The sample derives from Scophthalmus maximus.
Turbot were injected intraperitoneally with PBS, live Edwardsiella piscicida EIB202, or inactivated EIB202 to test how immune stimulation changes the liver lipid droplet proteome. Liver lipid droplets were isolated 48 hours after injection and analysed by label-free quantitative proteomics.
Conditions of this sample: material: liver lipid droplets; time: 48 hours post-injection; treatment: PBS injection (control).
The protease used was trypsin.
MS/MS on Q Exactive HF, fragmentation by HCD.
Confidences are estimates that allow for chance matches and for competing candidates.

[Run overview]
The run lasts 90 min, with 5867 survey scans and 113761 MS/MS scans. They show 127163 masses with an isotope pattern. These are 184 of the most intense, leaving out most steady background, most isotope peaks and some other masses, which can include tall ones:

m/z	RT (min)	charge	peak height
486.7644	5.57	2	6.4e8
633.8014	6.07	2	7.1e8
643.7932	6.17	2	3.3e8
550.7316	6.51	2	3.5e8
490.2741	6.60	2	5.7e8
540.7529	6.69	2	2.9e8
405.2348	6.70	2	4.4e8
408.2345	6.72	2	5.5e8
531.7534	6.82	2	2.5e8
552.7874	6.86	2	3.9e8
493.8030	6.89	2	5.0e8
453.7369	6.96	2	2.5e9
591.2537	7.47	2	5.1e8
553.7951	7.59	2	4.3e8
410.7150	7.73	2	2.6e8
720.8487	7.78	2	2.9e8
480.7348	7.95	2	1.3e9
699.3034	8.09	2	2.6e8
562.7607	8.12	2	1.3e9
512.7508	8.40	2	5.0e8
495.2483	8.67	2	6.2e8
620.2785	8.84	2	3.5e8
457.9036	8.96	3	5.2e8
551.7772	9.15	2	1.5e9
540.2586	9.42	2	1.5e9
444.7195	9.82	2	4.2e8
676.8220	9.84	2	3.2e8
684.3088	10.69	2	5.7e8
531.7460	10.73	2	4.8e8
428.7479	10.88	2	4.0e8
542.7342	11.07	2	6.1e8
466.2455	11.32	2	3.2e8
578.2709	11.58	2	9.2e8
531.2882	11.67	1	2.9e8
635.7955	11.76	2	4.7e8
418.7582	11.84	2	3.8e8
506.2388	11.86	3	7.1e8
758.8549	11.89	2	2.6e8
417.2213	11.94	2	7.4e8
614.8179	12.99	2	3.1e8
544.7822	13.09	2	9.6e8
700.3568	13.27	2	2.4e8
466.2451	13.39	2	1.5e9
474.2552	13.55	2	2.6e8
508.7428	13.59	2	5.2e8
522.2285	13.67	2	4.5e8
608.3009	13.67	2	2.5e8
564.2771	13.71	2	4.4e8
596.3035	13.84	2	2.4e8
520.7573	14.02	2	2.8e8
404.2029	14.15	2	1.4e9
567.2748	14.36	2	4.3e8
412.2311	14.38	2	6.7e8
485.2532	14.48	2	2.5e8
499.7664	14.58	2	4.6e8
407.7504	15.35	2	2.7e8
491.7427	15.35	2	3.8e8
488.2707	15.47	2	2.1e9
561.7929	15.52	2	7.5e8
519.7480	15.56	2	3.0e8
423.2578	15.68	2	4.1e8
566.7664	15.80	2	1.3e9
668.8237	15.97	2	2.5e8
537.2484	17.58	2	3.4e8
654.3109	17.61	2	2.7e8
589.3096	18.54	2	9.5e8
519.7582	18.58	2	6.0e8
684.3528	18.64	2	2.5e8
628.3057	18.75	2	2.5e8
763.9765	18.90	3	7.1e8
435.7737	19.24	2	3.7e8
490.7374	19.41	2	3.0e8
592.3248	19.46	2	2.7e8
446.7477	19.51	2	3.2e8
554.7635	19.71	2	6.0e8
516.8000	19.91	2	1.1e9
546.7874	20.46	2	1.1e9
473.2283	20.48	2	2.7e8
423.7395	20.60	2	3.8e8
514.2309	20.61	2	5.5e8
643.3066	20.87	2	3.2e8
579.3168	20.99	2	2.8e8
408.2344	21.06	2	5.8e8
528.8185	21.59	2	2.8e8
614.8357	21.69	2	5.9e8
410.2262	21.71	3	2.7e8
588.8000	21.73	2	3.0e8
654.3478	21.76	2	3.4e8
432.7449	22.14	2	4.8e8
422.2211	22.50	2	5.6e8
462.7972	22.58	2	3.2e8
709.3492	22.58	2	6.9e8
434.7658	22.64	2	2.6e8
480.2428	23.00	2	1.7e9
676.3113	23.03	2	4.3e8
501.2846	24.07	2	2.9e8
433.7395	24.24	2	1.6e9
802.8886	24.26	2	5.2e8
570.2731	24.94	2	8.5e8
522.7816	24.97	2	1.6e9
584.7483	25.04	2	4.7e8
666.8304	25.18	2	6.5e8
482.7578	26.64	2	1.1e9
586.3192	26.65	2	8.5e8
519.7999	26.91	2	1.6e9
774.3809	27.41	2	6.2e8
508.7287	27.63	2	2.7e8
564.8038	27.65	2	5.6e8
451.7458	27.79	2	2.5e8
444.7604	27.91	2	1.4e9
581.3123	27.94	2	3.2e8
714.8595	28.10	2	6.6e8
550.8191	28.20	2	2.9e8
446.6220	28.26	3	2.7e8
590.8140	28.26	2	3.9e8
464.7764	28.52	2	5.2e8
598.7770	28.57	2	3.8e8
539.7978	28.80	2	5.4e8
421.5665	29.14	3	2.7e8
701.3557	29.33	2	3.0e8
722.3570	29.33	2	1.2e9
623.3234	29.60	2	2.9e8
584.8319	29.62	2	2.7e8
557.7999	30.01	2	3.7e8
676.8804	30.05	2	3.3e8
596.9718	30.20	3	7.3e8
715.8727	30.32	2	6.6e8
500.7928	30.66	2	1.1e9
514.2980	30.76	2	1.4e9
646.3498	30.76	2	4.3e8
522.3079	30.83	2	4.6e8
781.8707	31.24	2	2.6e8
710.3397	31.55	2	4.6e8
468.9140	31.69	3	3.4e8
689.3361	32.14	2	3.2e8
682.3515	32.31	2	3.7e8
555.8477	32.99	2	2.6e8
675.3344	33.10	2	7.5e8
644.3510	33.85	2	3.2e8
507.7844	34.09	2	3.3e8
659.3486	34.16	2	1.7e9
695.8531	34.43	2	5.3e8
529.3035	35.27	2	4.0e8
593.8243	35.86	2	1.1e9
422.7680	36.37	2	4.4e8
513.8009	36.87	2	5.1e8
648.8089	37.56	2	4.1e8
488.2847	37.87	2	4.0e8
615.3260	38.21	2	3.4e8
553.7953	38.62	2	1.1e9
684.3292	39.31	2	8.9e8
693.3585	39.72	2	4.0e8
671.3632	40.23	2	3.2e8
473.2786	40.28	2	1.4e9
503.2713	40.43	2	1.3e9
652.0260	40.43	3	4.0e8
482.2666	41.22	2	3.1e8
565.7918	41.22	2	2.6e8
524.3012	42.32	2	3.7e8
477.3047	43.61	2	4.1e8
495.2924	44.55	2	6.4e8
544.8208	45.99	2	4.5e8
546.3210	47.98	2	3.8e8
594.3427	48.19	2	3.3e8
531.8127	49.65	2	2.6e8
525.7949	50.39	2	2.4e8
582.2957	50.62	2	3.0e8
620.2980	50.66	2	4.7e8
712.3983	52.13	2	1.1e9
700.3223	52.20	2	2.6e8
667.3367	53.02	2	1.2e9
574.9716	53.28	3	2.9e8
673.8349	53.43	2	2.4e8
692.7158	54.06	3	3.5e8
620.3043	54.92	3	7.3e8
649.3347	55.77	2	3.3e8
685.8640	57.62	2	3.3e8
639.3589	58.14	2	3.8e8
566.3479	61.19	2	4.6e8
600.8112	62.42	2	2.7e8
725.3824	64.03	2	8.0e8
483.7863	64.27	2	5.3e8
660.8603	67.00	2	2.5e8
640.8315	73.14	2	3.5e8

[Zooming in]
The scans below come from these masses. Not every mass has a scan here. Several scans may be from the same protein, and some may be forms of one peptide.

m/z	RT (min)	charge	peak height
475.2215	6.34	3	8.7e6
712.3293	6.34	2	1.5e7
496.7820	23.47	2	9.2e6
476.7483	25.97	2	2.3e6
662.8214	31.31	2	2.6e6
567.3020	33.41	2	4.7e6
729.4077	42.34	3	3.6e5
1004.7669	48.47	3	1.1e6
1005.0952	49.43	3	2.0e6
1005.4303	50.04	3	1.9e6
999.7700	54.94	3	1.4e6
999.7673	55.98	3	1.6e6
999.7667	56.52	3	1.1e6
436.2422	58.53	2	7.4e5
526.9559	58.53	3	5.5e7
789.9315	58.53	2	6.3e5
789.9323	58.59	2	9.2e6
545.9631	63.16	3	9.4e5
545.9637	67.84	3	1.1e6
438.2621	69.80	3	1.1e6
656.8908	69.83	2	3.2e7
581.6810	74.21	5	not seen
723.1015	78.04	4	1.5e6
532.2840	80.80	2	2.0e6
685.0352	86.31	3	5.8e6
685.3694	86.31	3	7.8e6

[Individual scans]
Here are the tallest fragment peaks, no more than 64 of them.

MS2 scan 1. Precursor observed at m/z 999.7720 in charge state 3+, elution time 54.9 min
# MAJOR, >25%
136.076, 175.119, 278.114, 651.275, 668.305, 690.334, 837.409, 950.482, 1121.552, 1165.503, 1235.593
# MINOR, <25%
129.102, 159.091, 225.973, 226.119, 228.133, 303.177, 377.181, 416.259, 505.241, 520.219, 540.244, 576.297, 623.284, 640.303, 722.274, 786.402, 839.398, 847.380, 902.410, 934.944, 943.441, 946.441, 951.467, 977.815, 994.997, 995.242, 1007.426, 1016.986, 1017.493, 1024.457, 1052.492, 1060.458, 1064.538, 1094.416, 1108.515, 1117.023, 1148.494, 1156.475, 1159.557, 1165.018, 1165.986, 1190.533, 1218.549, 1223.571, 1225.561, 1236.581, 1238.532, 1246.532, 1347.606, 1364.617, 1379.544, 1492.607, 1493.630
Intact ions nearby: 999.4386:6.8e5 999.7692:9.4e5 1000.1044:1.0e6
Match: YNVQYPQMYSDDQENGNIFNC(+57.02)IQR selected as M+1
Assignment confidence: 0.98
Lower-ranked matches: none
From: Glutathione S-transferase 3, mitochondrial (mgst3a, A0A2U9BM06)
Annotation: {"175.119": "y1", "303.177": "y2", "416.259": "y3", "576.297": "y4", "690.334": "y5", "837.409": "y6", "950.482": "y7", "1064.538": "y8", "1121.552": "y9", "1235.593": "y10", "1246.532": "y20(2+)", "278.114": "b2", "377.181": "b3", "505.241": "b4", "668.305": "b5", "1024.457": "b8", "1347.606": "y11-17", "651.275": "b5-17", "1007.426": "b8-17", "226.119": "int PQ", "228.133": "int VQ", "520.219": "int YPQM", "136.076": "Imm-Y"}

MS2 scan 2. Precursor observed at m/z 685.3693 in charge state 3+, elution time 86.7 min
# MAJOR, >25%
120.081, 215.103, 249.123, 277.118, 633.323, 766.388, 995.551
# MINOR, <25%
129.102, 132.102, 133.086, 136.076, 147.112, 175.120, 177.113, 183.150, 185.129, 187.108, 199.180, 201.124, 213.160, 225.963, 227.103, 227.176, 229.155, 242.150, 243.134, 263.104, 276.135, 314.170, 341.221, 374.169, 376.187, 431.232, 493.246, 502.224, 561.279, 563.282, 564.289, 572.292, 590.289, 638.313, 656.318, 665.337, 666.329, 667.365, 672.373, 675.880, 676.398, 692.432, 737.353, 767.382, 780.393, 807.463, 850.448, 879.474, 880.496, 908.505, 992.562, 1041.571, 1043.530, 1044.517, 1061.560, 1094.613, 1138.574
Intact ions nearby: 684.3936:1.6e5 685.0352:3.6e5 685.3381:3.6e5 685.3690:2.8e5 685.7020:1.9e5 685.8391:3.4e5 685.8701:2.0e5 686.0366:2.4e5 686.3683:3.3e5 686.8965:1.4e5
Match: GAFGNLALLGM(+15.99)ILTTANFGR selected as M+1
Assignment confidence: 0.90
Lower-ranked matches: none
From: Glutathione S-transferase 3, mitochondrial (mgst3a, A0A2U9BM06)
Annotation: {"175.120": "y1", "493.246": "y4", "564.289": "y5", "665.337": "y6", "766.388": "y7", "879.474": "y8", "992.562": "y9", "276.135": "b3", "1061.560": "b11", "431.232": "y8-18(2+)", "590.289": "y11-17(2+)", "880.496": "y17-18(2+)", "1043.530": "b11-18", "1044.517": "b11-17", "120.081": "Imm-F"}

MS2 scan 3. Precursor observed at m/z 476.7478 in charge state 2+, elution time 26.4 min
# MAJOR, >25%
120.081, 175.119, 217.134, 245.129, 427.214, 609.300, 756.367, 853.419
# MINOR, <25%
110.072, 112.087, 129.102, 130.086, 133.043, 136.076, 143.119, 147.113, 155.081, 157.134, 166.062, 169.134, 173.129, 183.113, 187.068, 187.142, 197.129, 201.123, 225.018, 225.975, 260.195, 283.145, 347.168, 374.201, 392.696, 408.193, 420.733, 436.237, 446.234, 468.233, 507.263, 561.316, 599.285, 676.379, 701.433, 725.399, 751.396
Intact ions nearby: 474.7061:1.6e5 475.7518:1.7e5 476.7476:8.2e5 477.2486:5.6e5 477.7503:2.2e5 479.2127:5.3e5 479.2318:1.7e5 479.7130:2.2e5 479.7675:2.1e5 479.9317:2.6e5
Match: VPFYVGDR
Assignment confidence: 0.99
Lower-ranked matches: none
From: DnaJ heat shock protein family (Hsp40) member B12a (dnajb12a, A0A2U9CBI1)
Annotation: {"175.119": "y1", "347.168": "y3", "446.234": "y4", "609.300": "y5", "756.367": "y6", "853.419": "y7", "427.214": "y7(2+)", "197.129": "b2", "507.263": "b4", "169.134": "a2", "468.233": "p-17(2+)", "217.134": "int PF-28", "245.129": "int PF", "408.193": "int PFY", "112.087": "Imm-R-17", "120.081": "Imm-F", "136.076": "Imm-Y"}

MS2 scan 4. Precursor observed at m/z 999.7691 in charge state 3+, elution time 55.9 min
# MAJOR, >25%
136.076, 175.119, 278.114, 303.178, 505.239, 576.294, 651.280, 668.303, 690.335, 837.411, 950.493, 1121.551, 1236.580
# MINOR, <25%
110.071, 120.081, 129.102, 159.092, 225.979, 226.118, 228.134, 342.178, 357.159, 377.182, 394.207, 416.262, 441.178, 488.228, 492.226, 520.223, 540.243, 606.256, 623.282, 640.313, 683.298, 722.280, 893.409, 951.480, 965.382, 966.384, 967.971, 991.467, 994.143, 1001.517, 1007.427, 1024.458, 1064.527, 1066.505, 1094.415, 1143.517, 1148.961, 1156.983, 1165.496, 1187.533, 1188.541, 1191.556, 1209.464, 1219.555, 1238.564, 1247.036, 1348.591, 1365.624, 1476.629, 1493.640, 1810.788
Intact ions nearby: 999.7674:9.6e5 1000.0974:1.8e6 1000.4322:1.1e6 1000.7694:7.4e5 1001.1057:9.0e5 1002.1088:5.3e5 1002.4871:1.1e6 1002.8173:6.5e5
Match: YNVQYPQMYSDDQEN(+0.98)GNIFNC(+57.02)IQR
Assignment confidence: 0.99
Lower-ranked matches: none
From: Glutathione S-transferase 3, mitochondrial (mgst3a, A0A2U9BM06)
Annotation: {"175.119": "y1", "303.178": "y2", "416.262": "y3", "576.294": "y4", "690.335": "y5", "837.411": "y6", "950.493": "y7", "1064.527": "y8", "1121.551": "y9", "1236.580": "y10", "1365.624": "y11", "1810.788": "y15", "1165.496": "y19(2+)", "1247.036": "y20(2+)", "278.114": "b2", "377.182": "b3", "505.239": "b4", "668.303": "b5", "893.409": "b7", "1024.458": "b8", "1187.533": "b9", "1219.555": "y10-17", "1348.591": "y11-17", "1156.983": "y19-17(2+)", "651.280": "b5-17", "1007.427": "b8-17", "640.313": "a5", "226.118": "int PQ", "228.134": "int VQ", "342.178": "int NVQ", "357.159": "int PQM", "520.223": "int YPQM", "722.280": "int PQMYSD", "120.081": "Imm-F", "136.076": "Imm-Y", "1188.541": "b9 13C"}

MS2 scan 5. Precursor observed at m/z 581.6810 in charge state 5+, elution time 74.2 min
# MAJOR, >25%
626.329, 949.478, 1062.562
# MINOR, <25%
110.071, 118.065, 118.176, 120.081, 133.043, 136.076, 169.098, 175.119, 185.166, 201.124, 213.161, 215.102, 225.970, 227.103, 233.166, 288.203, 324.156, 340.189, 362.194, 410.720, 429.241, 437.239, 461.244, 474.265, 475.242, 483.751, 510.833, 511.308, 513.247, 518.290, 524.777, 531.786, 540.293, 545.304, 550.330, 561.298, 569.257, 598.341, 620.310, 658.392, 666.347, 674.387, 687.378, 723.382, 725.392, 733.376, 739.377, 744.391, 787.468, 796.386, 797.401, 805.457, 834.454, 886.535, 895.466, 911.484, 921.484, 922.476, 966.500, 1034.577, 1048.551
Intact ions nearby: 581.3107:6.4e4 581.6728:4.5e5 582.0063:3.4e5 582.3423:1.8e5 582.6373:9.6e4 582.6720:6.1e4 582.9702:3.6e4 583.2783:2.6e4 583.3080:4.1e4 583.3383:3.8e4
Match: AHQNTVEM(+15.99)YPAFLFC(+57.02)LAVGGLHC(+57.02)PR
Assignment confidence: 0.90
Lower-ranked matches: none
From: Glutathione S-transferase 3, mitochondrial (mgst3a, A0A2U9BM06)
Annotation: {"175.119": "y1", "569.257": "y4", "739.377": "y6", "796.386": "y7", "895.466": "y8", "966.500": "y9", "483.751": "y9(2+)", "540.293": "y10(2+)", "620.310": "y11(2+)", "949.478": "y9-17", "475.242": "y9-17(2+)", "1062.562": "y10-17", "531.786": "y10-17(2+)", "169.098": "int PA", "201.124": "int TV", "110.071": "Imm-H", "120.081": "Imm-F", "133.043": "Imm-C(cam)", "136.076": "Imm-Y"}
Probable second peptide in the scan: ATLTGSNVLVIIGTDIR/3 at m/z 581.67, with y2 288.203, y5 561.298, y6 674.387, b8 744.391, y7 787.468, y8 886.535

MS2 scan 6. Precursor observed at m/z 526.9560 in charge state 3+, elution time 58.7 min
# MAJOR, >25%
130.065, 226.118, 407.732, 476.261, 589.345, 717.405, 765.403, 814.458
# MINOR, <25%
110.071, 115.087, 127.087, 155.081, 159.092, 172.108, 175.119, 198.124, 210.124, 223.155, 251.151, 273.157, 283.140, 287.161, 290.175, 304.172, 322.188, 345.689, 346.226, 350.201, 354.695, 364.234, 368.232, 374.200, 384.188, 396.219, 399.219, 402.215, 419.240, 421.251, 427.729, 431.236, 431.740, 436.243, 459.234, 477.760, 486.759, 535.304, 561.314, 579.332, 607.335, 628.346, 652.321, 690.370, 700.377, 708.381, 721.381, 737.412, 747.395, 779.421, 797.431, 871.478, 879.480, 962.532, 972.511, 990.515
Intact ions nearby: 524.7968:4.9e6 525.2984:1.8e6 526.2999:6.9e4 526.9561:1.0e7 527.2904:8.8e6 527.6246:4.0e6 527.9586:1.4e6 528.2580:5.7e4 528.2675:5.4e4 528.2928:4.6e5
Match: HLLGWTGPQIGPFR
Assignment confidence: 0.99
Lower-ranked matches: none
From: Glutathione S-transferase 3, mitochondrial (mgst3a, A0A2U9BM06)
Annotation: {"175.119": "y1", "322.188": "y2", "419.240": "y3", "210.124": "y3(2+)", "476.261": "y4", "589.345": "y5", "717.405": "y6", "814.458": "y7", "407.732": "y7(2+)", "871.478": "y8", "436.243": "y8(2+)", "251.151": "b2", "364.234": "b3", "421.251": "b4", "607.335": "b5", "304.172": "b5(2+)", "708.381": "b6", "354.695": "b6(2+)", "765.403": "b7", "990.515": "b9", "402.215": "y3-17", "459.234": "y4-17", "700.377": "y6-17", "797.431": "y7-17", "399.219": "y7-17(2+)", "427.729": "y8-17(2+)", "477.760": "y9-18(2+)", "346.226": "b3-18", "690.370": "b6-18", "345.689": "b6-18(2+)", "747.395": "b7-18", "374.200": "b7-18(2+)", "223.155": "a2", "737.412": "a7", "127.087": "int GP-28", "155.081": "int GP", "198.124": "int PQ-28", "226.118": "int PQ", "283.140": "int GPQ", "384.188": "int TGPQ", "110.071": "Imm-H", "159.092": "Imm-W"}

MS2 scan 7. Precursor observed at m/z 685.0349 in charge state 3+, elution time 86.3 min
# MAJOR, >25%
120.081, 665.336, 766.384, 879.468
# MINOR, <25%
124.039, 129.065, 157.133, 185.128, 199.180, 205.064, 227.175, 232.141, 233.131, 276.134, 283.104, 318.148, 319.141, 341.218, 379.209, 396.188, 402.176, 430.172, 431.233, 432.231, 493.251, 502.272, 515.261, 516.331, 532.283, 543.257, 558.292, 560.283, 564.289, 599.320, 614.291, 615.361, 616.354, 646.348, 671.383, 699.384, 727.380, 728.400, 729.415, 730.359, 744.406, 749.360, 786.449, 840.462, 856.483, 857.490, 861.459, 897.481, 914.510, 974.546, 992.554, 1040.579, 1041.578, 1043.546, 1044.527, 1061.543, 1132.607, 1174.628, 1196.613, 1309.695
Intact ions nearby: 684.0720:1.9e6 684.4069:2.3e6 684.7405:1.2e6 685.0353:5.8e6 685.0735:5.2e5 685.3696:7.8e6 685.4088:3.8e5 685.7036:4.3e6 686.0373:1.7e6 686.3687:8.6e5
Match: GAFGNLALLGM(+15.99)ILTTANFGR
Assignment confidence: 0.99
Lower-ranked matches: none
From: Glutathione S-transferase 3, mitochondrial (mgst3a, A0A2U9BM06)
Annotation: {"232.141": "y2", "379.209": "y3", "493.251": "y4", "564.289": "y5", "665.336": "y6", "766.384": "y7", "879.468": "y8", "992.554": "y9", "1196.613": "y11", "1309.695": "y12", "129.065": "b2", "276.134": "b3", "560.283": "b6", "744.406": "b8", "857.490": "b9", "914.510": "b10", "1061.543": "b11", "1174.628": "b12", "749.360": "y7-17", "861.459": "y8-18", "431.233": "y8-18(2+)", "974.546": "y9-18", "1132.607": "y11-64", "646.348": "y12-18(2+)", "430.172": "b5-17", "543.257": "b6-17", "614.291": "b7-17", "727.380": "b8-17", "840.462": "b9-17", "897.481": "b10-17", "1044.527": "b11-17", "157.133": "int LA-28", "185.128": "int LA", "199.180": "int LL-28", "205.064": "int GM(+15.99)", "227.175": "int LL", "318.148": "int LGM(+15.99)", "319.141": "int FGN", "120.081": "Imm-F"}

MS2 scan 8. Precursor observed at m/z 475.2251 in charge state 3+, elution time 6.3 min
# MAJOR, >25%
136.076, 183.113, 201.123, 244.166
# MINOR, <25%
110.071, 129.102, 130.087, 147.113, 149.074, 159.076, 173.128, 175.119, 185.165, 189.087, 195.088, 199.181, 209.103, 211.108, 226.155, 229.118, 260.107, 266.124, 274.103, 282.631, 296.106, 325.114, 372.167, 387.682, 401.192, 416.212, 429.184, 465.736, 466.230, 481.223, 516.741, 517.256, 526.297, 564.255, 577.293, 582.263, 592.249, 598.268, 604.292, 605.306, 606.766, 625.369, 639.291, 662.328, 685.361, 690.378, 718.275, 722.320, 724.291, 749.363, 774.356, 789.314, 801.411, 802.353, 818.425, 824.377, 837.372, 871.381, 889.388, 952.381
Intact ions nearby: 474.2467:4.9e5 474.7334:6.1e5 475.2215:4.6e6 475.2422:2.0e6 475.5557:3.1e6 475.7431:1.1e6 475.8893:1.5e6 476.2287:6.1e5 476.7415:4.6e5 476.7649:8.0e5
Match: EVYAHGYSTGDPK
Assignment confidence: 0.90
Lower-ranked matches: none
From: Glutathione S-transferase 3, mitochondrial (mgst3a, A0A2U9BM06)
Annotation: {"147.113": "y1", "244.166": "y2", "416.212": "y4", "517.256": "y5", "604.292": "y6", "824.377": "y8", "481.223": "y9(2+)", "516.741": "y10(2+)", "598.268": "y11(2+)", "229.118": "b2", "129.102": "y1-18", "130.087": "y1-17", "226.155": "y2-18", "211.108": "b2-18", "582.263": "b5-18", "639.291": "b6-18", "802.353": "b7-18", "889.388": "b8-18", "201.123": "a2", "159.076": "int TG", "189.087": "int ST", "195.088": "int HG", "209.103": "int AH", "266.124": "int AHG", "274.103": "int TGD", "372.167": "int YAH", "110.071": "Imm-H", "136.076": "Imm-Y"}

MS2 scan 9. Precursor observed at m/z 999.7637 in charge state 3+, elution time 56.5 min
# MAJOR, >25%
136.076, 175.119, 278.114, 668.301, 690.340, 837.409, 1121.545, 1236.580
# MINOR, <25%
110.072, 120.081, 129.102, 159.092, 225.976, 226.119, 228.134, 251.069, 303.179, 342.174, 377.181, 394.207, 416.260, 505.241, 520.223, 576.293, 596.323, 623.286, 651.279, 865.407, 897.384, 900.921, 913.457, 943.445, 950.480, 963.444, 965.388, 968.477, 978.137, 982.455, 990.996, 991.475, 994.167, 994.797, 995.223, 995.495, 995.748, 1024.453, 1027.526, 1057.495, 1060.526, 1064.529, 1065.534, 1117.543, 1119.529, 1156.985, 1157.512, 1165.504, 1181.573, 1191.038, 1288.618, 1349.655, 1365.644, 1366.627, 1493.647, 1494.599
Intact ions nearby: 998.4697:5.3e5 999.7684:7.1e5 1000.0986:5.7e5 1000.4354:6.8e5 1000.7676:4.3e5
The same precursor as scan 4. The peaks in common include that scan's y5, y6, y7, y8, y9, y10, y11 and y19(2+).
Match: YNVQYPQMYSDDQEN(+0.98)GNIFNC(+57.02)IQR
Assignment confidence: 0.99
Lower-ranked matches: none
From: Glutathione S-transferase 3, mitochondrial (mgst3a, A0A2U9BM06)
Annotation: {"175.119": "y1", "303.179": "y2", "416.260": "y3", "576.293": "y4", "690.340": "y5", "837.409": "y6", "950.480": "y7", "1064.529": "y8", "1121.545": "y9", "1236.580": "y10", "1365.644": "y11", "1165.504": "y19(2+)", "278.114": "b2", "377.181": "b3", "505.241": "b4", "668.301": "b5", "1024.453": "b8", "897.384": "y15-17(2+)", "1156.985": "y19-17(2+)", "651.279": "b5-17", "226.119": "int PQ", "228.134": "int VQ", "520.223": "int YPQM", "120.081": "Imm-F", "136.076": "Imm-Y", "1065.534": "y8 13C"}

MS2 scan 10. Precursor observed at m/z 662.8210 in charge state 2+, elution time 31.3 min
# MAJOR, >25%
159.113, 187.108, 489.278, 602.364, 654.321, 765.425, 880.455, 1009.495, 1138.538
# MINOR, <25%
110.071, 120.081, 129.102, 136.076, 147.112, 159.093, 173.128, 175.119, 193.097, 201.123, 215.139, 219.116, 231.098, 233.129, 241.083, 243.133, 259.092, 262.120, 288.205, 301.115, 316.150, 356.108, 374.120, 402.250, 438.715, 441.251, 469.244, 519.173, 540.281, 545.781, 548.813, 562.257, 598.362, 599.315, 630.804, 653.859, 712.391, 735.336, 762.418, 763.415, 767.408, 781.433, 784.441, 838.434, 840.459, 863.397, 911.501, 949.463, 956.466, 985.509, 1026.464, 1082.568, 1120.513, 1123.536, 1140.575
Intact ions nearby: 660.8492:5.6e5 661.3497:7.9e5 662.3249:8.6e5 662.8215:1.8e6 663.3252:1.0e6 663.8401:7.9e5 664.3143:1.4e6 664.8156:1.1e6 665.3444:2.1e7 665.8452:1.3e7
Match: SVEEDYISNLR
Assignment confidence: 0.99
Lower-ranked matches: none
From: DnaJ heat shock protein family (Hsp40) member B12a (dnajb12a, A0A2U9CBI1)
Annotation: {"175.119": "y1", "288.205": "y2", "402.250": "y3", "489.278": "y4", "602.364": "y5", "765.425": "y6", "880.455": "y7", "1009.495": "y8", "1138.538": "y9", "187.108": "b2", "316.150": "b3", "159.113": "a2", "173.128": "int IS-28", "201.123": "int IS", "231.098": "int EE-28", "241.083": "int EE-18", "259.092": "int EE", "356.108": "int EED-18", "374.120": "int EED", "136.076": "Imm-Y"}

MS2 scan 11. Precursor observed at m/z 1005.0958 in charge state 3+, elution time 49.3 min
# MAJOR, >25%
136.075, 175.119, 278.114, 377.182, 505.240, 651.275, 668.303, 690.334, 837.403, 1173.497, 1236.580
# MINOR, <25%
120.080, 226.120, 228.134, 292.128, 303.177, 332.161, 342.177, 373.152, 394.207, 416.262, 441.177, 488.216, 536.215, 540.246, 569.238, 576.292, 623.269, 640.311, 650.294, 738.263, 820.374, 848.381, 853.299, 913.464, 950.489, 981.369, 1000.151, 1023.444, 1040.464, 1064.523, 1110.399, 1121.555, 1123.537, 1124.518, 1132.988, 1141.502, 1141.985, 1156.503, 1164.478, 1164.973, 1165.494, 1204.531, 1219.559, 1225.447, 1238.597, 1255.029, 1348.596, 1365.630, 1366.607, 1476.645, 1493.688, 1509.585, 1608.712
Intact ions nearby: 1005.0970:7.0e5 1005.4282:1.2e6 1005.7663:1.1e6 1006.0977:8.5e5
Relative to scan 4, the neutral mass is about 15.98 Da heavier. The peaks in common include that scan's y4, y5, y6, y7, y8, y9, y10 and y11. Shifted by that mass, divided by the ion's charge: scan 4's y19(2+) to 1173.497, y20(2+) to 1255.029.
Match: YNVQYPQM(+15.99)YSDDQEN(+0.98)GNIFNC(+57.02)IQR
Assignment confidence: 0.95
Lower-ranked matches: none
From: Glutathione S-transferase 3, mitochondrial (mgst3a, A0A2U9BM06)
Annotation: {"175.119": "y1", "303.177": "y2", "416.262": "y3", "576.292": "y4", "690.334": "y5", "837.403": "y6", "950.489": "y7", "1064.523": "y8", "1121.555": "y9", "1236.580": "y10", "1365.630": "y11", "1493.688": "y12", "1608.712": "y13", "1173.497": "y19(2+)", "1255.029": "y20(2+)", "278.114": "b2", "377.182": "b3", "505.240": "b4", "668.303": "b5", "1040.464": "b8", "820.374": "y6-17", "1219.559": "y10-17", "1348.596": "y11-17", "1476.645": "y12-17", "1164.478": "y19-18(2+)", "1164.973": "y19-17(2+)", "488.216": "b4-17", "650.294": "b5-18", "651.275": "b5-17", "640.311": "a5", "226.120": "int PQ", "228.134": "int VQ", "292.128": "int QY", "342.177": "int NVQ", "373.152": "int PQM(+15.99)", "536.215": "int YPQM(+15.99)", "120.080": "Imm-F", "136.075": "Imm-Y"}

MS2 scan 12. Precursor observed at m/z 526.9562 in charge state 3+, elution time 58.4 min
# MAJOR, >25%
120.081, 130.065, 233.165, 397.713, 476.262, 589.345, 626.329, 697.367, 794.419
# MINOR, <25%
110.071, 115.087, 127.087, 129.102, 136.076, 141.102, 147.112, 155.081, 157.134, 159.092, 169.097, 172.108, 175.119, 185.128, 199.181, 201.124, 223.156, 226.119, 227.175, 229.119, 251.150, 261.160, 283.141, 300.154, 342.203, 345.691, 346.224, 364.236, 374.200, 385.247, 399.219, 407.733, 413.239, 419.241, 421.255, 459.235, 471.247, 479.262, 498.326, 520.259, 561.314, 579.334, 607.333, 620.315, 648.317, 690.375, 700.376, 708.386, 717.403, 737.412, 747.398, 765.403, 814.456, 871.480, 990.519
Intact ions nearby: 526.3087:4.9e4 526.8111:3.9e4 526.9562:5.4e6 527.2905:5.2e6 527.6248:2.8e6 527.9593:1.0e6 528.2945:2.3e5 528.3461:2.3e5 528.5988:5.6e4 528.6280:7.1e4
Same precursor as scan 6 and at about the same time. Shared peaks include scan 6's y1, y3, y4, y5, y6, y7, y7(2+) and y8.
Match: HLLGWTGPQIGPFR
Assignment confidence: 0.99
Lower-ranked matches: none
From: Glutathione S-transferase 3, mitochondrial (mgst3a, A0A2U9BM06)
Annotation: {"175.119": "y1", "419.241": "y3", "476.262": "y4", "589.345": "y5", "717.403": "y6", "814.456": "y7", "407.733": "y7(2+)", "871.480": "y8", "251.150": "b2", "364.236": "b3", "421.255": "b4", "607.333": "b5", "708.386": "b6", "765.403": "b7", "990.519": "b9", "459.235": "y4-17", "700.376": "y6-17", "399.219": "y7-17(2+)", "346.224": "b3-18", "690.375": "b6-18", "345.691": "b6-18(2+)", "747.398": "b7-18", "374.200": "b7-18(2+)", "223.156": "a2", "737.412": "a7", "283.141": "int GPQ", "110.071": "Imm-H", "120.081": "Imm-F", "159.092": "Imm-W"}
Probable second peptide in the scan: LFPAFGFGAK/2 at m/z 527.79, with y1 147.112, b2 261.160, y5 479.262, y6 626.329, y7 697.367, y8 794.419

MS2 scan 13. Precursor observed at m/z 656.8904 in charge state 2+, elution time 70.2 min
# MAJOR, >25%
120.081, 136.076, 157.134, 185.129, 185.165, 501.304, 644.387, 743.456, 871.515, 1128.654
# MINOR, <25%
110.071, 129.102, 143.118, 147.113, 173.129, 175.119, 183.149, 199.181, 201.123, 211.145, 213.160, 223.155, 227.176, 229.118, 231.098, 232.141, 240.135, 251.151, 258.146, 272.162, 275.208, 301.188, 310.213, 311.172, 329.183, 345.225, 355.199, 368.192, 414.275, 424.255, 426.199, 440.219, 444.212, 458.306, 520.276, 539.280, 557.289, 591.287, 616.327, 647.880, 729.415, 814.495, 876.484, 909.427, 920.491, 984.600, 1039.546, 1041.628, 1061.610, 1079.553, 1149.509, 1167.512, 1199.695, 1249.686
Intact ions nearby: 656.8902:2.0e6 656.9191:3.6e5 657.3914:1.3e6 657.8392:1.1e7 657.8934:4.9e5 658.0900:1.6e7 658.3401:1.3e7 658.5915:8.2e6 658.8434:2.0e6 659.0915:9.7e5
Match: LASGLGAVWILGR
Assignment confidence: 0.99
Lower-ranked matches: none
From: Glutathione S-transferase 3, mitochondrial (mgst3a, A0A2U9BM06)
Annotation: {"175.119": "y1", "232.141": "y2", "345.225": "y3", "458.306": "y4", "644.387": "y5", "743.456": "y6", "814.495": "y7", "871.515": "y8", "984.600": "y9", "1041.628": "y10", "1128.654": "y11", "1199.695": "y12", "185.129": "b2", "272.162": "b3", "329.183": "b4", "311.172": "b4-18", "424.255": "b5-18", "157.134": "a2", "301.188": "a4", "647.880": "p-18(2+)", "199.181": "int IL-28", "227.176": "int IL", "240.135": "int SGL-18", "258.146": "int SGL"}
Probable second peptide in the scan: LVEEGFNPAHIGDPLYFLDPEKK/4 at m/z 657.84, with y1 147.113, b2 213.160, y2 275.208, y4 501.304, y5 616.327, y6 729.415, y7 876.484, y8 1039.546, y10 1249.686

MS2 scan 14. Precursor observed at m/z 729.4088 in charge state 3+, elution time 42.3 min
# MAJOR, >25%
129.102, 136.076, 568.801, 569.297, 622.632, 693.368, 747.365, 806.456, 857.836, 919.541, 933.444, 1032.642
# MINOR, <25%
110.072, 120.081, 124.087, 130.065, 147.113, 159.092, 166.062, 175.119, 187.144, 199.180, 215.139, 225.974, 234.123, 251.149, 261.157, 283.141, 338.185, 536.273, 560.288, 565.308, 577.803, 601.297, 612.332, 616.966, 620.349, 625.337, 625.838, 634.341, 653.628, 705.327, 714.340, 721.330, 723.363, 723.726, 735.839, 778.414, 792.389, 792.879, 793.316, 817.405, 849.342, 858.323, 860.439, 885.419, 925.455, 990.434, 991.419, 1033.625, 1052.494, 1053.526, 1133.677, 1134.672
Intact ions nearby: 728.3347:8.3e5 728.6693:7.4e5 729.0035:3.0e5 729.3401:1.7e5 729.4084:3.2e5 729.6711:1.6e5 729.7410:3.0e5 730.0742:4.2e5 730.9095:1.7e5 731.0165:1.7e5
Match: LHNKPTFSQTILIQNIYR
Assignment confidence: 0.99
Lower-ranked matches: none
From: a variant or close relative of Splicing factor U2AF 35 kDa subunit (F2P81_021305, A0A6A4S318)
Annotation: {"175.119": "y1", "338.185": "y2", "565.308": "y4", "693.368": "y5", "806.456": "y6", "919.541": "y7", "1133.677": "y9", "251.149": "b2", "577.803": "b10(2+)", "634.341": "b11(2+)", "568.801": "b10-18(2+)", "569.297": "b10-17(2+)", "625.337": "b11-18(2+)", "625.838": "b11-17(2+)", "723.726": "p-17(3+)", "187.144": "int TI-28", "215.139": "int TI", "110.072": "Imm-H", "120.081": "Imm-F", "136.076": "Imm-Y", "1134.672": "y9 13C"}

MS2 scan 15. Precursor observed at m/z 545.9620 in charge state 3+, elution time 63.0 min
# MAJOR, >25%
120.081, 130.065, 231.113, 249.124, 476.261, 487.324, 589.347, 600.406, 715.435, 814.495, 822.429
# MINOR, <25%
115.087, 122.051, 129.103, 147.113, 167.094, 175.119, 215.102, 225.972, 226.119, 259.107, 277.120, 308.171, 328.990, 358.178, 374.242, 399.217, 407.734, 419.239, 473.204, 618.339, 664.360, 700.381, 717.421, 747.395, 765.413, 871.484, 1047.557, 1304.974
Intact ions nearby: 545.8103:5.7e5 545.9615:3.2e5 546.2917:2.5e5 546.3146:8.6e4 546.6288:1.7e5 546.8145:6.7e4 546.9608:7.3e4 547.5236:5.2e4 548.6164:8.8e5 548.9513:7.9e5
Match: H(+57.02)LLGWTGPQIGPFR
Assignment confidence: 0.40
Lower-ranked matches: (+57.02)-HLLGWTGPQIGPFR (prob. 0.30)
Positional isomers that this scan does not fully resolve.
From: Glutathione S-transferase 3, mitochondrial (mgst3a, A0A2U9BM06), if the peptide is right
Annotation under the best match: {"175.119": "y1", "419.239": "y3", "476.261": "y4", "589.347": "y5", "407.734": "y7(2+)", "871.484": "y8", "308.171": "b2", "664.360": "b5", "765.413": "b6", "822.429": "b7", "1047.557": "b9", "700.381": "y6-17", "399.217": "y7-17(2+)", "747.395": "b6-18", "167.094": "a1", "120.081": "Imm-F"}

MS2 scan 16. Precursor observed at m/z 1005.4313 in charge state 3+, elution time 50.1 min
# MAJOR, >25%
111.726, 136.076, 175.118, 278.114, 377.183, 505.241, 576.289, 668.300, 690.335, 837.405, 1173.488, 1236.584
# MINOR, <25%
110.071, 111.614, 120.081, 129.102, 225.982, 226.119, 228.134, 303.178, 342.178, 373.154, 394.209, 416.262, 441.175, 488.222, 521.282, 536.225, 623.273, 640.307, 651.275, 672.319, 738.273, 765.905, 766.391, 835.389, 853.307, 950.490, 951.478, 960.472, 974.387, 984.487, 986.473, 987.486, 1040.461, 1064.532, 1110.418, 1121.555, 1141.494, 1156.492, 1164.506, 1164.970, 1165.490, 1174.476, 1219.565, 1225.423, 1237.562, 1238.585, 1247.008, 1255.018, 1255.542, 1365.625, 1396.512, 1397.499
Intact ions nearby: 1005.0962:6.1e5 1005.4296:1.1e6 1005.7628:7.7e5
Match: YNVQYPQM(+15.99)YSDDQEN(+0.98)GNIFNC(+57.02)IQR selected as M+1
Assignment confidence: 0.90
Lower-ranked matches: none
From: Glutathione S-transferase 3, mitochondrial (mgst3a, A0A2U9BM06)
Annotation: {"175.118": "y1", "303.178": "y2", "416.262": "y3", "576.289": "y4", "690.335": "y5", "837.405": "y6", "950.490": "y7", "1064.532": "y8", "1121.555": "y9", "1236.584": "y10", "1365.625": "y11", "1173.488": "y19(2+)", "1255.018": "y20(2+)", "278.114": "b2", "377.183": "b3", "505.241": "b4", "668.300": "b5", "1040.461": "b8", "1219.565": "y10-17", "1141.494": "y19-64(2+)", "1164.970": "y19-17(2+)", "651.275": "b5-17", "640.307": "a5", "226.119": "int PQ", "228.134": "int VQ", "342.178": "int NVQ", "373.154": "int PQM(+15.99)", "738.273": "int PQM(+15.99)YSD", "120.081": "Imm-F", "136.076": "Imm-Y"}

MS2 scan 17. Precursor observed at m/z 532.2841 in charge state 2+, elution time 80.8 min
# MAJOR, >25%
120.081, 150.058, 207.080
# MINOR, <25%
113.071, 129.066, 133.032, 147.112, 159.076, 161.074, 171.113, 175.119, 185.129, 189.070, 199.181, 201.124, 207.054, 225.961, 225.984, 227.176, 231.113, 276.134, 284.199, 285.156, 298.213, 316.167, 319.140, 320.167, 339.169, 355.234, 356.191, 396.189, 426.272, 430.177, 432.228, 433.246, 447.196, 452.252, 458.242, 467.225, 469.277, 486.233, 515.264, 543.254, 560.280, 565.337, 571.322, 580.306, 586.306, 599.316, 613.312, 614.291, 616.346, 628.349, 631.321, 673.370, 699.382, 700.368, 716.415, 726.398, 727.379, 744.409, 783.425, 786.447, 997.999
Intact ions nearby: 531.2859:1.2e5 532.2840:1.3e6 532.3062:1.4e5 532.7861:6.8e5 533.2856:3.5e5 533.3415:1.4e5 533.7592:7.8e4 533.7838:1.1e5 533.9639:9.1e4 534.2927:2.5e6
Against scan 7, this peptide measures about 989.53 Da lighter. Recurring here: that scan's b2, b3, b6 and b8. Shifted by that mass: scan 7's y11 to 207.080 (y2 here), y12 to 320.167 (y3 here).
Match: GAFGNLALLGM
Assignment confidence: 0.99
Lower-ranked matches: none
From: Glutathione S-transferase 3, mitochondrial (mgst3a, A0A2U9BM06)
Annotation: {"150.058": "y1", "207.080": "y2", "320.167": "y3", "433.246": "y4", "129.066": "b2", "276.134": "b3", "447.196": "b5", "560.280": "b6", "631.321": "b7", "744.409": "b8", "189.070": "y2-18", "430.177": "b5-17", "543.254": "b6-17", "613.312": "b7-18", "614.291": "b7-17", "726.398": "b8-18", "727.379": "b8-17", "171.113": "int LG", "185.129": "int LA", "199.181": "int LL-28", "227.176": "int LL", "284.199": "int LLG", "285.156": "int GNL", "298.213": "int LAL", "319.140": "int FGN", "355.234": "int ALLG", "356.191": "int GNLA", "120.081": "Imm-F"}

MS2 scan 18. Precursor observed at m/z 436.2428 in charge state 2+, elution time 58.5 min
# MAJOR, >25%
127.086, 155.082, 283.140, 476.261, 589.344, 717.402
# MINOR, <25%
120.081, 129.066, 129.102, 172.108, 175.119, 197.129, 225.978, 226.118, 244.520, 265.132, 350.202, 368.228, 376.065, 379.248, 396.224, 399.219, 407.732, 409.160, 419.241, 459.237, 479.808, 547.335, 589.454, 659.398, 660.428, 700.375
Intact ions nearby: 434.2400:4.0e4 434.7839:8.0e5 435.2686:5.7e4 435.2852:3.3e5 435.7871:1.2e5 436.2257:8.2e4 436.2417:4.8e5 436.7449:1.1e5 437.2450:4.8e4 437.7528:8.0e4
Compared with scan 6, the neutral mass is about 707.38 Da lighter. The two peak together, so the shorter may have broken off the longer in the ion source. The peaks in common include scan 6's y1, y3, y4, y5, y6 and y7(2+). Moved by the same mass: scan 6's b9 to 283.140 (b3 here).
Match: GPQIGPFR
Assignment confidence: 0.99
Lower-ranked matches: none
From: Glutathione S-transferase 3, mitochondrial (mgst3a, A0A2U9BM06)
Annotation: {"175.119": "y1", "419.241": "y3", "476.261": "y4", "589.344": "y5", "717.402": "y6", "407.732": "y7(2+)", "155.082": "b2", "283.140": "b3", "396.224": "b4", "459.237": "y4-17", "700.375": "y6-17", "399.219": "y7-17(2+)", "265.132": "b3-18", "127.086": "a2", "368.228": "a4", "226.118": "int PQ", "120.081": "Imm-F"}

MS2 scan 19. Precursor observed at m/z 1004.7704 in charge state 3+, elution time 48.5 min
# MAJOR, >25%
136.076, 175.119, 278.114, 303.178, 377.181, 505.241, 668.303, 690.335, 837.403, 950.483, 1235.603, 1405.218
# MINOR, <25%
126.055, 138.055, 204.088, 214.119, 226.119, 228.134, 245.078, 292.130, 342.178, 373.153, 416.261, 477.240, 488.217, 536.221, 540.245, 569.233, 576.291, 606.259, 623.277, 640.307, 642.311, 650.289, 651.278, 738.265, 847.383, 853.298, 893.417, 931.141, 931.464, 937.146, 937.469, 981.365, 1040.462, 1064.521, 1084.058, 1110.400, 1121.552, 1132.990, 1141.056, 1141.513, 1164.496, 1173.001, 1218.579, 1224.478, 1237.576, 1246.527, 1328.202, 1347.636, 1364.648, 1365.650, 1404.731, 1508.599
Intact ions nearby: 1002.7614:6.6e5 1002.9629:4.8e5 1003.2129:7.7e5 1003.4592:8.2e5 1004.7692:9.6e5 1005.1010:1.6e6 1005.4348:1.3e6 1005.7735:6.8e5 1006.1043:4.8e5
Against scan 11, this peptide measures about 0.98 Da lighter. The peaks in common include that scan's y2, y3, y4, y5, y6, y7, y8 and y9. Shifted by that mass, divided by the ion's charge: scan 11's y10 to 1235.603, y11 to 1364.648, y19(2+) to 1173.001.
Match: YNVQYPQM(+15.99)YSDDQENGNIFNC(+57.02)IQR
Assignment confidence: 0.99
Lower-ranked matches: none
From: Glutathione S-transferase 3, mitochondrial (mgst3a, A0A2U9BM06)
Annotation: {"175.119": "y1", "303.178": "y2", "416.261": "y3", "576.291": "y4", "690.335": "y5", "837.403": "y6", "950.483": "y7", "1064.521": "y8", "1121.552": "y9", "1235.603": "y10", "1364.648": "y11", "1173.001": "y19(2+)", "278.114": "b2", "377.181": "b3", "505.241": "b4", "668.303": "b5", "893.417": "b7", "1040.462": "b8", "1218.579": "y10-17", "1164.496": "y19-17(2+)", "488.217": "b4-17", "650.289": "b5-18", "651.278": "b5-17", "640.307": "a5", "214.119": "int NV", "226.119": "int PQ", "228.134": "int VQ", "292.130": "int QY", "342.178": "int NVQ", "373.153": "int PQM(+15.99)", "536.221": "int YPQM(+15.99)", "136.076": "Imm-Y", "1365.650": "y11 13C"}

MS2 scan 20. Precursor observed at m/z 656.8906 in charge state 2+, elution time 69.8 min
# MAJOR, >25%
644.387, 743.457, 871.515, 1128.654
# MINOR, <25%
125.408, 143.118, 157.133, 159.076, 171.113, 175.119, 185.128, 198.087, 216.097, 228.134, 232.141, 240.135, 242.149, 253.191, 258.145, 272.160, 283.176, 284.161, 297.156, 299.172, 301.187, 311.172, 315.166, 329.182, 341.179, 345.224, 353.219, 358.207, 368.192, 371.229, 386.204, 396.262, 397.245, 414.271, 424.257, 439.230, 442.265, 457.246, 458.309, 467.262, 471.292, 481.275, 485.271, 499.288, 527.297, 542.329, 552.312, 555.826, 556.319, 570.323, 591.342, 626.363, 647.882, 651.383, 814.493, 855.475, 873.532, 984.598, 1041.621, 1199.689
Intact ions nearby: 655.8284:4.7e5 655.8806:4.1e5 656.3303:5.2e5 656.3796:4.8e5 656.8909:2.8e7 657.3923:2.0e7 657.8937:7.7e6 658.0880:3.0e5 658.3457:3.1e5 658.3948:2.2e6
The same precursor as scan 13 and at about the same time. Recurring here: scan 13's y5, y6, y7, y8, y9, y10, y11 and y12.
Match: LASGLGAVWILGR
Assignment confidence: 0.99
Lower-ranked matches: none
From: Glutathione S-transferase 3, mitochondrial (mgst3a, A0A2U9BM06)
Annotation: {"175.119": "y1", "232.141": "y2", "345.224": "y3", "458.309": "y4", "644.387": "y5", "743.457": "y6", "814.493": "y7", "871.515": "y8", "984.598": "y9", "1041.621": "y10", "1128.654": "y11", "1199.689": "y12", "185.128": "b2", "272.160": "b3", "329.182": "b4", "442.265": "b5", "499.288": "b6", "570.323": "b7", "855.475": "b9", "555.826": "y11-18(2+)", "556.319": "y11-17(2+)", "591.342": "y12-18(2+)", "311.172": "b4-18", "424.257": "b5-18", "481.275": "b6-18", "552.312": "b7-18", "651.383": "b8-18", "157.133": "a2", "301.187": "a4", "414.271": "a5", "471.292": "a6", "542.329": "a7", "647.882": "p-18(2+)", "143.118": "int GL-28", "159.076": "int AS", "171.113": "int GL", "198.087": "int ASG-18", "216.097": "int ASG", "228.134": "int GLG", "240.135": "int SGL-18", "242.149": "int LGA", "258.145": "int SGL", "299.172": "int GLGA", "315.166": "int SGLG"}

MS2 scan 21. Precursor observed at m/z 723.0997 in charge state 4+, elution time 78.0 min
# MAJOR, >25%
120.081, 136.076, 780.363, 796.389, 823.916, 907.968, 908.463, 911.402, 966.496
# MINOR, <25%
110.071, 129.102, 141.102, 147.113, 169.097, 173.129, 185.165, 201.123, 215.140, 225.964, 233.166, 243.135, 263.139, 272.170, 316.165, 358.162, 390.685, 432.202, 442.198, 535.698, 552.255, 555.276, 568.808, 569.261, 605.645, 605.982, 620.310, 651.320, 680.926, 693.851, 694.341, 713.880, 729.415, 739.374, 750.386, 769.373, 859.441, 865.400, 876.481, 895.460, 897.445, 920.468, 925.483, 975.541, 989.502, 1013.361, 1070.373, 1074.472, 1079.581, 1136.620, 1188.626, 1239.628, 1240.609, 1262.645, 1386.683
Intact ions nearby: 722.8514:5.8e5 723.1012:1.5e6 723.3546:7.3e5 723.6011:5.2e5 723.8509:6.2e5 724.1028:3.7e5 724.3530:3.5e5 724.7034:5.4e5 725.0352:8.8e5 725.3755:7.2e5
Match: AHQNTVEMYPAFLFC(+57.02)LAVGGLHC(+57.02)PR selected as M+1
Assignment confidence: 0.99
Lower-ranked matches: none
From: Glutathione S-transferase 3, mitochondrial (mgst3a, A0A2U9BM06)
Annotation: {"272.170": "y2", "432.202": "y3", "569.261": "y4", "739.374": "y6", "796.389": "y7", "895.460": "y8", "966.496": "y9", "1079.581": "y10", "1239.628": "y11", "620.310": "y11(2+)", "1386.683": "y12", "693.851": "y12(2+)", "750.386": "y13(2+)", "823.916": "y14(2+)", "859.441": "y15(2+)", "907.968": "y16(2+)", "605.645": "y16(3+)", "989.502": "y17(2+)", "552.255": "b5", "651.320": "b6", "780.363": "b7", "390.685": "b7(2+)", "911.402": "b8", "1074.472": "b9", "141.102": "int PA-28", "169.097": "int PA", "173.129": "int TV-28", "201.123": "int TV", "316.165": "int PAF", "110.071": "Imm-H", "120.081": "Imm-F", "136.076": "Imm-Y", "605.982": "y16(3+) 13C", "908.463": "y16(2+) 13C"}

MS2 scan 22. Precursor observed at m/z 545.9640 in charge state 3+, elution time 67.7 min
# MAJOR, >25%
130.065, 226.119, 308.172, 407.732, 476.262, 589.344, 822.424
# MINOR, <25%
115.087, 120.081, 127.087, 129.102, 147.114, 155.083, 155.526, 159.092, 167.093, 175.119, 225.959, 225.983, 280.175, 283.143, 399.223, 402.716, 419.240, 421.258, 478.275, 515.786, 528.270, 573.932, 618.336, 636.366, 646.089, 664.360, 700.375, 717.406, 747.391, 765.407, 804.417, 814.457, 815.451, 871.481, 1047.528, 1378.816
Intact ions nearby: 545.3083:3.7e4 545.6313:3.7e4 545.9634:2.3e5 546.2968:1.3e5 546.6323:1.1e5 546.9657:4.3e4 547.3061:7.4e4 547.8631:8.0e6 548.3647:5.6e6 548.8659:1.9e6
Match: H(+57.02)LLGWTGPQIGPFR
Assignment confidence: 0.40
Lower-ranked matches: (+57.02)-HLLGWTGPQIGPFR (prob. 0.30)
Positional isomers that this scan does not fully resolve.
From: Glutathione S-transferase 3, mitochondrial (mgst3a, A0A2U9BM06), if the peptide is right
Annotation under the best match: {"175.119": "y1", "419.240": "y3", "476.262": "y4", "589.344": "y5", "717.406": "y6", "814.457": "y7", "407.732": "y7(2+)", "871.481": "y8", "308.172": "b2", "421.258": "b3", "478.275": "b4", "664.360": "b5", "765.407": "b6", "822.424": "b7", "1047.528": "b9", "700.375": "y6-17", "399.223": "y7-17(2+)", "747.391": "b6-18", "804.417": "b7-18", "402.716": "b7-18(2+)", "167.093": "a1", "280.175": "a2", "636.366": "a5", "127.087": "int GP-28", "155.083": "int GP", "226.119": "int PQ", "283.143": "int GPQ", "120.081": "Imm-F", "159.092": "Imm-W"}

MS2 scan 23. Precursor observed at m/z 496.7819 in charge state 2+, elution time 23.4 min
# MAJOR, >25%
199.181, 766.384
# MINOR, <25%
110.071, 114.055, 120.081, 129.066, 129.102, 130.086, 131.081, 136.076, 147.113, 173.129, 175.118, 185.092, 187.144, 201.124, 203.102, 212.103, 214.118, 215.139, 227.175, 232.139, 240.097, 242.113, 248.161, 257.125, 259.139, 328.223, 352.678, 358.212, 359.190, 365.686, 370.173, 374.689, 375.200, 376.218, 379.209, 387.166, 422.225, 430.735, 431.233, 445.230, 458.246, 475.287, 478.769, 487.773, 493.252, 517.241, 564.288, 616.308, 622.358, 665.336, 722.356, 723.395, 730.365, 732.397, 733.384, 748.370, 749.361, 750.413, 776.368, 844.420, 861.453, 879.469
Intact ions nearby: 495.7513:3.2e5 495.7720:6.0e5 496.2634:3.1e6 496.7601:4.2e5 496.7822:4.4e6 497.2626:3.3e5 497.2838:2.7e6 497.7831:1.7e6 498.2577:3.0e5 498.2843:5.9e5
Compared with scan 7, this peptide measures about 1060.53 Da lighter. Recurring here: scan 7's y2, y3, y4, y5, y6, y7 and y8.
Match: ILTTANFGR
Assignment confidence: 0.99
Lower-ranked matches: none
From: Glutathione S-transferase 3, mitochondrial (mgst3a, A0A2U9BM06)
Annotation: {"175.118": "y1", "232.139": "y2", "379.209": "y3", "493.252": "y4", "564.288": "y5", "665.336": "y6", "766.384": "y7", "879.469": "y8", "227.175": "b2", "328.223": "b3", "748.370": "y7-18", "749.361": "y7-17", "374.689": "y7-18(2+)", "861.453": "y8-18", "431.233": "y8-18(2+)", "199.181": "a2", "487.773": "p-18(2+)", "185.092": "int TT-18", "187.144": "int LT-28", "203.102": "int TT", "215.139": "int LT", "120.081": "Imm-F"}

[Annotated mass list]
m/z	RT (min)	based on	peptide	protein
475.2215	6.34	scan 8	EVYAHGYSTGDPK	mgst3a
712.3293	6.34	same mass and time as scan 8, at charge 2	EVYAHGYSTGDPK	mgst3a
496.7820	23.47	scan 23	ILTTANFGR	mgst3a
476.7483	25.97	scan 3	VPFYVGDR	dnajb12a
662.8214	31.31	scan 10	SVEEDYISNLR	dnajb12a
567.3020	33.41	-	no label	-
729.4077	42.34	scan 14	LHNKPTFSQTILIQNIYR	a variant or close relative of Splicing factor U2AF 35 kDa subunit (A0A6A4S318)
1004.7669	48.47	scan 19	YNVQYPQM(+15.99)YSDDQENGNIFNC(+57.02)IQR	mgst3a
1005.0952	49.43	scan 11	YNVQYPQM(+15.99)YSDDQEN(+0.98)GNIFNC(+57.02)IQR	mgst3a
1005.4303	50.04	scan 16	YNVQYPQM(+15.99)YSDDQEN(+0.98)GNIFNC(+57.02)IQR selected as M+1	mgst3a
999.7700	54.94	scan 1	YNVQYPQMYSDDQENGNIFNC(+57.02)IQR selected as M+1	mgst3a
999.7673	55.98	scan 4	YNVQYPQMYSDDQEN(+0.98)GNIFNC(+57.02)IQR	mgst3a
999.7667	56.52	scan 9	YNVQYPQMYSDDQEN(+0.98)GNIFNC(+57.02)IQR	mgst3a
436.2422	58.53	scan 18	GPQIGPFR	mgst3a
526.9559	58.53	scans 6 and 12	HLLGWTGPQIGPFR	mgst3a
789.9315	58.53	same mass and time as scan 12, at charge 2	HLLGWTGPQIGPFR	mgst3a
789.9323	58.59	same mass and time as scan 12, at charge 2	HLLGWTGPQIGPFR	mgst3a
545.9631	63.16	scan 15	H(+57.02)LLGWTGPQIGPFR (only a guess)	mgst3a, if the peptide is right
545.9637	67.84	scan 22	H(+57.02)LLGWTGPQIGPFR (only a guess)	mgst3a, if the peptide is right
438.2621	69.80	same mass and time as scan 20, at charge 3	LASGLGAVWILGR	mgst3a
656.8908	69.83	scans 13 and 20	LASGLGAVWILGR	mgst3a
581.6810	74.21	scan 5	AHQNTVEM(+15.99)YPAFLFC(+57.02)LAVGGLHC(+57.02)PR	mgst3a
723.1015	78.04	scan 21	AHQNTVEMYPAFLFC(+57.02)LAVGGLHC(+57.02)PR selected as M+1	mgst3a
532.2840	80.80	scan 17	GAFGNLALLGM	mgst3a
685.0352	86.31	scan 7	GAFGNLALLGM(+15.99)ILTTANFGR	mgst3a
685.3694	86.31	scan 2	GAFGNLALLGM(+15.99)ILTTANFGR selected as M+1	mgst3a

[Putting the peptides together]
- Scans 1, 2, 4, 5, 6, 7, 8, 9, 11, 12, 13, 16, 17, 18, 19, 20, 21 and 23: 9 peptides of Glutathione S-transferase 3, mitochondrial (mgst3a, A0A2U9BM06). These scans cover residues 36-110 and 115-148 of its 153 residues. Scans 15 and 22 may belong here too.
- Scans 3 and 10: 2 peptides of DnaJ heat shock protein family (Hsp40) member B12a (dnajb12a, A0A2U9CBI1). These scans cover residues 286-293 and 309-319 of its 368 residues.